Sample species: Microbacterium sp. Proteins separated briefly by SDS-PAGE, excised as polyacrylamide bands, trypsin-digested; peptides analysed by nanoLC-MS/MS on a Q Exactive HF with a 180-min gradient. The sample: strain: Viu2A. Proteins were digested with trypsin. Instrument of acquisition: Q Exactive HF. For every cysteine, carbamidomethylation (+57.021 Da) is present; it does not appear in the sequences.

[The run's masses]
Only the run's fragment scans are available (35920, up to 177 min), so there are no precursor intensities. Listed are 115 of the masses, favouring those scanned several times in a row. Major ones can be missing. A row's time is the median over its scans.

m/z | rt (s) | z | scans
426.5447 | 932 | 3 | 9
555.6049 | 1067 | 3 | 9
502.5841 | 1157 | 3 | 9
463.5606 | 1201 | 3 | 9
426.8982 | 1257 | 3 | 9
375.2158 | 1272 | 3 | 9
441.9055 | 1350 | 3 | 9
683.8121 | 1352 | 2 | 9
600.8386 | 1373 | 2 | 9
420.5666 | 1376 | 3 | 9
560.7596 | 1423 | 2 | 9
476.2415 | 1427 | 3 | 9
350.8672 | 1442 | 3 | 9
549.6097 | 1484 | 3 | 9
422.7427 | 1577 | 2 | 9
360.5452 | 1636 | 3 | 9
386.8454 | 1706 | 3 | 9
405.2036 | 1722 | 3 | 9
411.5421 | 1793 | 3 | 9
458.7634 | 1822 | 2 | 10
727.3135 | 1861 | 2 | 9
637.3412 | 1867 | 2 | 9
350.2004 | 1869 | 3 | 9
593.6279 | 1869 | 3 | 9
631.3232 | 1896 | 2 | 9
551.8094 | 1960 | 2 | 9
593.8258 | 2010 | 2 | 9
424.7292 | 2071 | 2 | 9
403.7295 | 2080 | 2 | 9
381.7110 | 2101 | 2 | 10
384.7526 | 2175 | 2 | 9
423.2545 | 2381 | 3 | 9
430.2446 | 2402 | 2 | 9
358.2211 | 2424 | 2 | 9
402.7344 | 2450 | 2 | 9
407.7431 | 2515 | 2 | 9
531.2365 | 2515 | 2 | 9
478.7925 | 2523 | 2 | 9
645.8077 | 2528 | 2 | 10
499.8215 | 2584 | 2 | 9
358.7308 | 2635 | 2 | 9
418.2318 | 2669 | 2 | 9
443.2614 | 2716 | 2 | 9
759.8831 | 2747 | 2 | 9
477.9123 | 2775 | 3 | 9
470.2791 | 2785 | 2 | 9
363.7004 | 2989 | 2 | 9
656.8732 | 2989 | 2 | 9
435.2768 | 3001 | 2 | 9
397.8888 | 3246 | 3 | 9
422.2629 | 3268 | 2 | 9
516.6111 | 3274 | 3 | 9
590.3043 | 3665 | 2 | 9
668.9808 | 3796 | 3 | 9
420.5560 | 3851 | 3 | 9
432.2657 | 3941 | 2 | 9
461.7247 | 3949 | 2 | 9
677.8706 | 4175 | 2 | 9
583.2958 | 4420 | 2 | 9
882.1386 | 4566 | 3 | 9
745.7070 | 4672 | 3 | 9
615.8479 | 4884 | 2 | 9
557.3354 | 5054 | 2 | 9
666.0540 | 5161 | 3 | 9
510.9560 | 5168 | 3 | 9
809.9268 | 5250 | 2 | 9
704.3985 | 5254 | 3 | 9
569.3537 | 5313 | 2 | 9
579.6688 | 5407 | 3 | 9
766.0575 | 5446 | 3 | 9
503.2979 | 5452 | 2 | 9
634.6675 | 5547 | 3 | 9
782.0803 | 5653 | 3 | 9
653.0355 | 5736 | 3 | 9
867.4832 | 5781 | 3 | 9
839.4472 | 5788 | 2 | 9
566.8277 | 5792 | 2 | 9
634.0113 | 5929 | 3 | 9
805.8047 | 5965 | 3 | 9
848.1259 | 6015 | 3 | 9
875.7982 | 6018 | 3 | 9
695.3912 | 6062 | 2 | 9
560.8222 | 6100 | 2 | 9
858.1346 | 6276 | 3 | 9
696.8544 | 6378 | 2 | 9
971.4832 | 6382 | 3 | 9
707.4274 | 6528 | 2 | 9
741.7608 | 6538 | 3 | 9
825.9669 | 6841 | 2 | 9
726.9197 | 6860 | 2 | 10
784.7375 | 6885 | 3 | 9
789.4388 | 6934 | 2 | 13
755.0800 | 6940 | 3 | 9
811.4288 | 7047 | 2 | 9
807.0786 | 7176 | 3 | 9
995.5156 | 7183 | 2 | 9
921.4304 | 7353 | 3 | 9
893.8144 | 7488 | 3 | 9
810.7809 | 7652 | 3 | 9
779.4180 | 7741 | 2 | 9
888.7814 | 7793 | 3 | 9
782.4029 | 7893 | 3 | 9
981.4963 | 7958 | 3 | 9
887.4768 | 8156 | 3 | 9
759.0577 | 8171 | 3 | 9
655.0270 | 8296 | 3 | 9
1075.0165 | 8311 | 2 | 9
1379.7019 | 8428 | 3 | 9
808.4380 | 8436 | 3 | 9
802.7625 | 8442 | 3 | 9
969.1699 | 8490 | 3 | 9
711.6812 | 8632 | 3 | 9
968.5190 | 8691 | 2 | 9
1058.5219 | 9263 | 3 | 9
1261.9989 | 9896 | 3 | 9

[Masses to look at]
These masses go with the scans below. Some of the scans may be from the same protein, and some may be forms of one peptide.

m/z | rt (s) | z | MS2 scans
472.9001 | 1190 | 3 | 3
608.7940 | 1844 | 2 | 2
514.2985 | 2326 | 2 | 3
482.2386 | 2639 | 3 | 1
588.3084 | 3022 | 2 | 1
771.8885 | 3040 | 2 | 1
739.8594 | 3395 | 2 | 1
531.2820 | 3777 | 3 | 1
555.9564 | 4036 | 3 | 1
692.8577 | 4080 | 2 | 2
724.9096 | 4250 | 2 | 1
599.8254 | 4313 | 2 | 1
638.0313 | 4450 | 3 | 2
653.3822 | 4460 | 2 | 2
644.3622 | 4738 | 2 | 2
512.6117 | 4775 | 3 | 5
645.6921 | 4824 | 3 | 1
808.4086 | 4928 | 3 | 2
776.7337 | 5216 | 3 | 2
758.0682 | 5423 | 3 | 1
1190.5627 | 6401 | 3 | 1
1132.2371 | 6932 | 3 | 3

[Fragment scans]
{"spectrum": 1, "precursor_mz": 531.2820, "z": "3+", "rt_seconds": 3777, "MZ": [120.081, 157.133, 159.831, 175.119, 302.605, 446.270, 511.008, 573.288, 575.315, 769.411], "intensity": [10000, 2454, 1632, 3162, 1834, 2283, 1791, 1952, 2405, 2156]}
Peak annotations: [(175.12, "y1"), (446.27, "y4"), (575.32, "y5"), (573.29, "b5"), (769.41, "b7"), (120.08, "imm F")]
ID: KVEESPVFTELSAR, probability 0.90

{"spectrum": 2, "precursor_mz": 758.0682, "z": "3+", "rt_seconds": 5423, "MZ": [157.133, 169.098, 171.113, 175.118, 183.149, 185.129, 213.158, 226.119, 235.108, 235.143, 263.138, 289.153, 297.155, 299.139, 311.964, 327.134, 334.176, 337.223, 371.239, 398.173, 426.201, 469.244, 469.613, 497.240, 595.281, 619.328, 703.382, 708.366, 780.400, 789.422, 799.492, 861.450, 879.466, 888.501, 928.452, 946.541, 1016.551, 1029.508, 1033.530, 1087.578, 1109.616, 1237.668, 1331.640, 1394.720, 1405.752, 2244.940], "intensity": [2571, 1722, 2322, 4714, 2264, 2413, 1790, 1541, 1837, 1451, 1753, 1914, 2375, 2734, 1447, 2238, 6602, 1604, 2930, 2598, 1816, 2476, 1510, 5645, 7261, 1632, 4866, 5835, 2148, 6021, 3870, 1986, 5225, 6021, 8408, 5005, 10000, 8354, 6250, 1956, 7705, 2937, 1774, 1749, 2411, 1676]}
Peak annotations: [(175.12, "y1"), (226.12, "y3²⁺"), (595.28, "y5"), (708.37, "y6"), (928.45, "y8"), (1029.51, "y9"), (780.40, "b8"), (879.47, "b9"), (1033.53, "b11"), (169.10, "b2-H2O"), (297.16, "b4-H2O"), (426.20, "b5-NH3"), (861.45, "b9-H2O")]
ID: VSGAQVHTVPGPITGYLSGFER, probability 0.90
Further peaks fit a co-eluting peptide: VAYYVIASPAGAYFSGGVKPVR/3 at m/z 758.08, with b2 171.11, b3 334.18, y3 371.24, b4 497.24, y9 946.54, y10 1109.62, y12 1237.67, y14 1405.75

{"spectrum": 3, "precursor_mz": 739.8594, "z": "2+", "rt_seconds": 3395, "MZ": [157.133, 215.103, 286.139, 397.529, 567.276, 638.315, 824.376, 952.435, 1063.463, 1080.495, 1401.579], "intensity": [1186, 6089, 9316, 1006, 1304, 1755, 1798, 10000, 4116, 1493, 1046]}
Peak annotations: [(567.28, "y4"), (638.32, "y5"), (824.38, "y7"), (952.44, "y9"), (1080.50, "y10"), (215.10, "b2"), (286.14, "b3"), (1063.46, "y10-NH3")]
ID: VDALQGAADAYQEK, probability 0.99

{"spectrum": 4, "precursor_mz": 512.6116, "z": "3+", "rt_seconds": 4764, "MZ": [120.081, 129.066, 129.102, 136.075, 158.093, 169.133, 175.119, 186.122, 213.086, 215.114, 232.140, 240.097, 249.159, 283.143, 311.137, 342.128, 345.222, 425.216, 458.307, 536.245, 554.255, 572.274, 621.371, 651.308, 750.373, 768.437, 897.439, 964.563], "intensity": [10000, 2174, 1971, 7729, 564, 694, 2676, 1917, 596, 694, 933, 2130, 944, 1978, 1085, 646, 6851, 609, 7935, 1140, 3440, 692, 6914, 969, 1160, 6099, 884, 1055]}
Peak annotations: [(175.12, "y1"), (232.14, "y2"), (345.22, "y3"), (458.31, "y4"), (621.37, "y5"), (768.44, "y6"), (964.56, "y8"), (158.09, "y1-NH3"), (215.11, "y2-NH3"), (240.10, "b2-H2O"), (425.22, "b4-H2O"), (554.26, "b5-H2O"), (651.31, "b6-H2O"), (750.37, "b7-H2O"), (897.44, "b8-H2O"), (186.12, "internal GK"), (283.14, "internal FY-CO"), (311.14, "internal FY"), (120.08, "imm F"), (136.08, "imm Y")]
ID: EQGKEPVFYLIGR, probability 0.99

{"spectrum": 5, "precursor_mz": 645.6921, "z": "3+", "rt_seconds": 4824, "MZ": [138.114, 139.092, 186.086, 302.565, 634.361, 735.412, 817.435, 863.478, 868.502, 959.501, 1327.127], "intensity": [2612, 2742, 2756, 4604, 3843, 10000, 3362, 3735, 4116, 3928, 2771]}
Peak annotations: [(634.36, "y6"), (735.41, "y7"), (863.48, "y8"), (817.44, "b8"), (959.50, "b10"), (186.09, "internal GQ")]
ID: HPINLGQGAALQTGIAFAR, probability 0.90

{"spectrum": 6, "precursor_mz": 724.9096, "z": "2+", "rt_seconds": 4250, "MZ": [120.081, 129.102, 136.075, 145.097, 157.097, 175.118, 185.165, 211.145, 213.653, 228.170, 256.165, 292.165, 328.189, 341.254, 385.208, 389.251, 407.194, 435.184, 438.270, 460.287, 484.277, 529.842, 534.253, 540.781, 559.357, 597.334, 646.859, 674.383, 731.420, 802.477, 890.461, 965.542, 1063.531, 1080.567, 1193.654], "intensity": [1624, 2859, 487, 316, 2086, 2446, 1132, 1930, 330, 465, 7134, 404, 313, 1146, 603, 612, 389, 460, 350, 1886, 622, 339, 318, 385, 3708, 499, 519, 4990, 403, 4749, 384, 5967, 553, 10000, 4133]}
Peak annotations: [(175.12, "y1"), (389.25, "y3"), (460.29, "y4"), (559.36, "y5"), (674.38, "y6"), (802.48, "y7"), (965.54, "y8"), (1080.57, "y9"), (540.78, "y9²⁺"), (1193.65, "y10"), (597.33, "y10²⁺"), (646.86, "y11²⁺"), (157.10, "b2"), (256.17, "b3"), (484.28, "b5"), (890.46, "b8"), (1063.53, "y9-NH3"), (129.10, "a2"), (228.17, "a3"), (292.17, "internal YK"), (328.19, "internal VID"), (385.21, "internal GVID"), (407.19, "internal DYK"), (136.08, "imm Y")]
ID: VGVIDYKDVATLR, probability 0.99

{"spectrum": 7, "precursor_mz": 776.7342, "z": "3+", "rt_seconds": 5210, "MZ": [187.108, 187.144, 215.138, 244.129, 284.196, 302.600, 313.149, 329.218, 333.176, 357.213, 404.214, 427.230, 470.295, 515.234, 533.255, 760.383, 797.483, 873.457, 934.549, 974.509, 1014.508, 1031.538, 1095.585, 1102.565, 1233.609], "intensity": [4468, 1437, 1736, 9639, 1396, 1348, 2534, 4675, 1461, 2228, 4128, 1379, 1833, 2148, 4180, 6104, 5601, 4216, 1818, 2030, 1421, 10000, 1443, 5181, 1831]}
Peak annotations: [(333.18, "y3"), (404.21, "y4"), (533.26, "y5"), (760.38, "y7"), (873.46, "y8"), (974.51, "y9"), (1031.54, "y10"), (1102.57, "y11"), (1233.61, "y12"), (187.11, "b2"), (244.13, "b3"), (357.21, "b4"), (470.30, "b5"), (1095.59, "b11"), (1014.51, "y10-NH3"), (329.22, "a4"), (187.14, "internal TL-CO"), (215.14, "internal TL"), (284.20, "internal GII"), (313.15, "internal QPS"), (427.23, "internal IANQ")]
ID: SVGIIANQPSQMAGTLNIEAGEK, probability 0.99

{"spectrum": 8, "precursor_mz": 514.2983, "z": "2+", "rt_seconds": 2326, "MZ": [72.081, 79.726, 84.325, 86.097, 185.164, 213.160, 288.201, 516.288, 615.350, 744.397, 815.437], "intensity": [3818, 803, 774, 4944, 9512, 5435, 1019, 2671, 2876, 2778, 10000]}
Peak annotations: [(516.29, "y4"), (615.35, "y5"), (744.40, "y6"), (815.44, "y7"), (213.16, "b2"), (185.16, "a2"), (72.08, "imm V"), (86.10, "imm L/I")]
ID: VLAEVQVNR, probability 0.99

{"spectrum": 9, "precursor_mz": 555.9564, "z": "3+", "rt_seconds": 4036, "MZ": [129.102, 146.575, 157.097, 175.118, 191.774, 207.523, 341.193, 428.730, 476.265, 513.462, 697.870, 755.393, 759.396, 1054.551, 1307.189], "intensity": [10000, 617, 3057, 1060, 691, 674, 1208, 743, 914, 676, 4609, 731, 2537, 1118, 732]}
Peak annotations: [(175.12, "y1"), (476.27, "y4"), (759.40, "y6"), (428.73, "y7²⁺"), (1054.55, "y9"), (697.87, "y12²⁺"), (755.39, "y13²⁺"), (157.10, "b2"), (129.10, "a2"), (341.19, "internal PSR")]
ID: GVDPSRPTPPWMVAR, probability 0.99

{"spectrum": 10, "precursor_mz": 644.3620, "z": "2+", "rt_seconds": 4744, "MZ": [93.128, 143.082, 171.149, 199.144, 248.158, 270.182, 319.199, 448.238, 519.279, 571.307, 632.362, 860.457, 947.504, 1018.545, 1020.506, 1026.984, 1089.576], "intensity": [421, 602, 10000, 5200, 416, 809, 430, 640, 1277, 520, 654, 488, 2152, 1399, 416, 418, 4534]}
Peak annotations: [(248.16, "y2"), (319.20, "y3"), (448.24, "y4"), (519.28, "y5"), (632.36, "y6"), (860.46, "y8"), (947.50, "y9"), (1018.55, "y10"), (1089.58, "y11"), (199.14, "b2"), (270.18, "b3"), (171.15, "a2"), (143.08, "internal AA")]
ID: VVAASDLLAEATK, probability 0.99

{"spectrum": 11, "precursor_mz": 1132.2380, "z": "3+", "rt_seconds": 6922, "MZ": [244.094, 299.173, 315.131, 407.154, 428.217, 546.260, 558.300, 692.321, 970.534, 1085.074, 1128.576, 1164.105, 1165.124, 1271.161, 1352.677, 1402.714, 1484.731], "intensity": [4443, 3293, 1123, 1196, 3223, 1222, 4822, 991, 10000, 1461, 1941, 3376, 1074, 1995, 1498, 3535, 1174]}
Peak annotations: [(558.30, "y5"), (970.53, "y9"), (1085.07, "y20²⁺"), (1128.58, "y21²⁺"), (1164.11, "y22²⁺"), (1402.71, "y26²⁺"), (299.17, "b3"), (428.22, "b4"), (692.32, "b6"), (244.09, "internal NE"), (315.13, "internal ANE"), (407.15, "internal NEY")]
ID: LANEYTYNVASPFLAAERGELDGIIEPANTR, probability 0.90

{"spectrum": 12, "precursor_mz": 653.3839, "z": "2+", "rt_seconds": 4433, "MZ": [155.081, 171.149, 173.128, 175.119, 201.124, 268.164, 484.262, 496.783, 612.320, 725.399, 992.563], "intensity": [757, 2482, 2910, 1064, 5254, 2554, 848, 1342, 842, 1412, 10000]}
Peak annotations: [(175.12, "y1"), (484.26, "y4"), (612.32, "y5"), (725.40, "y6"), (992.56, "y9"), (496.78, "y9²⁺"), (201.12, "b2"), (173.13, "a2"), (155.08, "internal PG"), (268.16, "internal IPG")]
ID: SLIPGLLQTAHR, probability 0.99

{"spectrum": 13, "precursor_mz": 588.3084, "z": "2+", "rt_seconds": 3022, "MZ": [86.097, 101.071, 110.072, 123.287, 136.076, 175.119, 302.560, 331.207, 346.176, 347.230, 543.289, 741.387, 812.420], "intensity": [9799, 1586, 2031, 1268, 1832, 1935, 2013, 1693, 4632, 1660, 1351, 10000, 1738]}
Peak annotations: [(175.12, "y1"), (331.21, "y3"), (543.29, "y5"), (741.39, "y7"), (812.42, "y8"), (346.18, "b3-H2O"), (86.10, "imm L/I"), (136.08, "imm Y")]
ID: YSIAPTPDGVR, probability 0.99

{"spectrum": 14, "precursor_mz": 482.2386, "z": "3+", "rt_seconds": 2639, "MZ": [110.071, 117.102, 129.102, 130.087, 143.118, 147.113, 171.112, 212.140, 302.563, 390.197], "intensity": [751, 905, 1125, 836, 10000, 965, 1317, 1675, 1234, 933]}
Peak annotations: [(147.11, "y1"), (390.20, "y4"), (171.11, "b2"), (129.10, "y1-H2O"), (130.09, "y1-NH3"), (143.12, "a2"), (110.07, "imm H")]
ID: GIVCGAHNFVAGDK, probability 0.60 or something else, probability 0.40

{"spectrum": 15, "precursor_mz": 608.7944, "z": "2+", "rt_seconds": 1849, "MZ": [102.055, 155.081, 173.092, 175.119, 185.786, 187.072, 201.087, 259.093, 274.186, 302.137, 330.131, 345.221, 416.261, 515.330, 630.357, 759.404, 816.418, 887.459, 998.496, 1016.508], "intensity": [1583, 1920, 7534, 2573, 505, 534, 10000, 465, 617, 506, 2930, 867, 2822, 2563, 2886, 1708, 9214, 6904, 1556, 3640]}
Peak annotations: [(175.12, "y1"), (274.19, "y2"), (345.22, "y3"), (416.26, "y4"), (515.33, "y5"), (630.36, "y6"), (759.40, "y7"), (816.42, "y8"), (887.46, "y9"), (1016.51, "y10"), (201.09, "b2"), (330.13, "b3"), (998.50, "y10-H2O"), (173.09, "a2"), (302.14, "a3"), (187.07, "internal GE"), (259.09, "internal EE"), (102.06, "imm E")]
ID: AEEAGEDVAAVR, probability 0.99

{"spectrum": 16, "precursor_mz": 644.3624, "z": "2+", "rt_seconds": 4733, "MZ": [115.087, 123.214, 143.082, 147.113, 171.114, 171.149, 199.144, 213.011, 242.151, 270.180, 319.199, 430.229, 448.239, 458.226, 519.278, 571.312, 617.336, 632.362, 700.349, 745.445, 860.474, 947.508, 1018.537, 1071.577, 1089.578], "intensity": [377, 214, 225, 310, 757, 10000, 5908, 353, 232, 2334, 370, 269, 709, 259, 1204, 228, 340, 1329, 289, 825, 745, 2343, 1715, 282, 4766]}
The same precursor as scan 10 and at about the same time. The peaks in common include that scan's y3, y4, y5, y6, y8, y9, y10 and y11.
Peak annotations: [(147.11, "y1"), (319.20, "y3"), (448.24, "y4"), (519.28, "y5"), (632.36, "y6"), (745.45, "y7"), (860.47, "y8"), (947.51, "y9"), (1018.54, "y10"), (1089.58, "y11"), (199.14, "b2"), (270.18, "b3"), (430.23, "y4-H2O"), (1071.58, "y11-H2O"), (171.15, "a2"), (115.09, "internal AA-CO"), (143.08, "internal AA"), (171.11, "internal VA"), (242.15, "internal VAA")]
ID: VVAASDLLAEATK, probability 0.99

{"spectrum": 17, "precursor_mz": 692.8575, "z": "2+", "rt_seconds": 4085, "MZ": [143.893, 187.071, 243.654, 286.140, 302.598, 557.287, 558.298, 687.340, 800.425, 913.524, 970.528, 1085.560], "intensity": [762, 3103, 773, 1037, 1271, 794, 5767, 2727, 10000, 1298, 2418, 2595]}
Peak annotations: [(558.30, "y5"), (687.34, "y6"), (800.43, "y7"), (970.53, "y9"), (1085.56, "y10"), (187.07, "b2"), (286.14, "internal LDG")]
ID: GELDGIIEPANTR, probability 0.99

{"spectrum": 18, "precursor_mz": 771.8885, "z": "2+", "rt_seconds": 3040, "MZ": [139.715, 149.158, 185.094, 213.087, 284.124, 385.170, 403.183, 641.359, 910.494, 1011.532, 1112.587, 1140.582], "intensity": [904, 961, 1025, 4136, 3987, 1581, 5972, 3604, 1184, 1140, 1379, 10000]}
Peak annotations: [(403.18, "y4"), (641.36, "b5"), (910.49, "b8"), (1011.53, "b9"), (1140.58, "b10"), (385.17, "y4-H2O"), (1112.59, "a10"), (213.09, "internal PD"), (284.12, "internal PDA")]
ID: LREELPATTEPDAT, probability 0.90

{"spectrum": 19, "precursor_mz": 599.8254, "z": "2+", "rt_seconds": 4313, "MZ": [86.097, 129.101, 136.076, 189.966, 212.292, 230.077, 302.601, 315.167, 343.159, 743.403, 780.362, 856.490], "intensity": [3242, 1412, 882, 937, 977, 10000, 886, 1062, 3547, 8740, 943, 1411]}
Peak annotations: [(743.40, "y7"), (856.49, "y8"), (230.08, "b2"), (343.16, "b3"), (315.17, "a3"), (86.10, "imm L/I")]
ID: DNILPIDATAR, probability 0.90

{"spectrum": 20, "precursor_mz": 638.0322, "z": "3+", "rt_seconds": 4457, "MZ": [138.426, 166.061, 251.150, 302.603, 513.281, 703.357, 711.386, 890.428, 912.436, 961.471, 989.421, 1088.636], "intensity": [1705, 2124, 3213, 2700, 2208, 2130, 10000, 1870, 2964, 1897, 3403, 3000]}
Peak annotations: [(513.28, "y5"), (711.39, "y7"), (251.15, "b2"), (1088.64, "b10")]
ID: IHGLDRIPSVLPTPPSGR, probability 0.60 or something else, probability 0.40

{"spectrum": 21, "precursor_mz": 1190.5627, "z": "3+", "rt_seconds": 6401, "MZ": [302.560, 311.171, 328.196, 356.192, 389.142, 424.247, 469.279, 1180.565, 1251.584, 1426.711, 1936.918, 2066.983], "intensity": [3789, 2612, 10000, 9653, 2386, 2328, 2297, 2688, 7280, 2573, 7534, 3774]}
Peak annotations: [(1180.57, "y10"), (1251.58, "y11"), (1936.92, "y17"), (356.19, "b4"), (469.28, "b5"), (328.20, "a4")]
ID: GANILQYNSDVVTEEPTSWDVAWEKDSPYAGK, probability 0.60 or something else, probability 0.40

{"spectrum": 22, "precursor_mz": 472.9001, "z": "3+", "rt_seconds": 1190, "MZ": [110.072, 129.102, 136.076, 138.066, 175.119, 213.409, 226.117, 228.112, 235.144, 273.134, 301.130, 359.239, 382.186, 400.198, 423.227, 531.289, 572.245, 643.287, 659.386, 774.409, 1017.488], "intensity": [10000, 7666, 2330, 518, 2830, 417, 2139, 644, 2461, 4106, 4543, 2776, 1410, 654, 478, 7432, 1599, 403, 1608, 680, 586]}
Peak annotations: [(175.12, "y1"), (359.24, "y3"), (531.29, "y5"), (659.39, "y6"), (774.41, "y7"), (423.23, "y8²⁺"), (1017.49, "y10"), (301.13, "b2"), (400.20, "b3"), (572.25, "b5"), (643.29, "b6"), (382.19, "b3-H2O"), (273.13, "a2"), (110.07, "imm H"), (136.08, "imm Y")]
ID: HYVGDADKGDAIR, probability 0.99

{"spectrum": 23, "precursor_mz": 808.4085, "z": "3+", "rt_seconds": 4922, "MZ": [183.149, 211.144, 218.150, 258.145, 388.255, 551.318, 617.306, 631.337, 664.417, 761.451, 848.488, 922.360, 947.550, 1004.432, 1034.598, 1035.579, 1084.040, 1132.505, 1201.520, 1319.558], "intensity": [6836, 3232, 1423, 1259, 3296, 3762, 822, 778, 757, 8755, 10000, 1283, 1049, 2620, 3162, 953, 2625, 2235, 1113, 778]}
Peak annotations: [(218.15, "y2"), (388.26, "y4"), (551.32, "y5"), (761.45, "y7"), (848.49, "y8"), (947.55, "y9"), (1034.60, "y10"), (258.15, "b3"), (183.15, "internal IP-CO"), (211.14, "internal IP"), (617.31, "internal PLGPDH")]
ID: SGIPLGPDHEEEQSVSPIYGLAK, probability 0.90

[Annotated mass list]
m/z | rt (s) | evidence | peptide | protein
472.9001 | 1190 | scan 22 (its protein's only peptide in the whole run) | HYVGDADKGDAIR | Efflux RND transporter permease subunit (A0AAD3X0N3) (rests on one peptide)
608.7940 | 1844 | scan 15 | AEEAGEDVAAVR | Acyl-CoA carboxylase subunit beta (A0AAJ5VDB9)
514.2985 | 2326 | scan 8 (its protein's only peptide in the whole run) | VLAEVQVNR | recF (rests on one peptide)
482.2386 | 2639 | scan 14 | GIVCGAHNFVAGDK (uncertain) | pheT, if the peptide is right
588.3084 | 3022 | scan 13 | YSIAPTPDGVR | PH domain-containing protein (A0AAD3X2H9)
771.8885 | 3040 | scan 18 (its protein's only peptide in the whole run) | LREELPATTEPDAT | Acyl-phosphate glycerol 3-phosphate acyltransferase (A0AAD3ZZC2) (rests on one peptide)
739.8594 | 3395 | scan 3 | VDALQGAADAYQEK | Sugar ABC transporter substrate-binding protein (A0A4Y4B5H9)
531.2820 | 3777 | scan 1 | KVEESPVFTELSAR | MHS family MFS transporter (A0AAD3ZY25)
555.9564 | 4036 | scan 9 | GVDPSRPTPPWMVAR | pheT
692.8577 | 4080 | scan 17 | GELDGIIEPANTR | Acyl-CoA carboxylase subunit beta (A0AAJ5VDB9)
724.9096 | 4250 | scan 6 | VGVIDYKDVATLR | rpsR
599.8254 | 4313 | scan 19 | DNILPIDATAR | Alpha/beta hydrolase (A0AAD3ZXG1)
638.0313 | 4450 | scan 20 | IHGLDRIPSVLPTPPSGR (uncertain) | pheT, if the peptide is right
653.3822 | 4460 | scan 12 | SLIPGLLQTAHR | pheT
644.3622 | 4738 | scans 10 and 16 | VVAASDLLAEATK | Probable enoyl-CoA hydratase echA8 (A0A4Y4BAR3)
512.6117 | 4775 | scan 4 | EQGKEPVFYLIGR | F0F1 ATP synthase subunit gamma (A0ACD4B256)
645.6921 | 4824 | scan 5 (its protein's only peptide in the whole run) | HPINLGQGAALQTGIAFAR | Glycosyltransferase family 2 protein (A0ACD4B2H2) (rests on one peptide)
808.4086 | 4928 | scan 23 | SGIPLGPDHEEEQSVSPIYGLAK | MHS family MFS transporter (A0AAD3ZY25)
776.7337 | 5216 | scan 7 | SVGIIANQPSQMAGTLNIEAGEK | Acyl-CoA carboxylase subunit beta (A0AAJ5VDB9)
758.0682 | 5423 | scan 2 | VSGAQVHTVPGPITGYLSGFER | PH domain-containing protein (A0AAD3X2H9)
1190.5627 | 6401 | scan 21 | GANILQYNSDVVTEEPTSWDVAWEKDSPYAGK (uncertain) | Extracellular solute-binding protein (A0AAD3X520), if the peptide is right
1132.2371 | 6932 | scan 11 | LANEYTYNVASPFLAAERGELDGIIEPANTR | Acyl-CoA carboxylase subunit beta (A0AAJ5VDB9)

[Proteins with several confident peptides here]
- Scans 1 and 23: 2 peptides of MHS family MFS transporter (F6W70_14590, A0AAD3ZY25, Microbacterium maritypicum). These scans cover residues 218-231 and 436-458 of its 459 residues.
- Scans 2 and 13: 2 peptides of PH domain-containing protein (F6W70_12515, A0AAD3X2H9, Microbacterium maritypicum). These scans cover residues 328-338 and 503-524 of its 681 residues.
- Scans 7, 11, 15 and 17: 4 peptides of Acyl-CoA carboxylase subunit beta (PWF71_05670, A0AAJ5VDB9, Microbacterium maritypicum). These scans cover residues 332-354, 461-472 and 475-505 of its 532 residues.
- Scans 9 and 12: 2 peptides of Phenylalanine--tRNA ligase beta subunit (pheT, A0AAD3X3G0, Microbacterium maritypicum). These scans cover residues 238-252 and 565-576 of its 836 residues. Scans 14 and 20 may belong here too.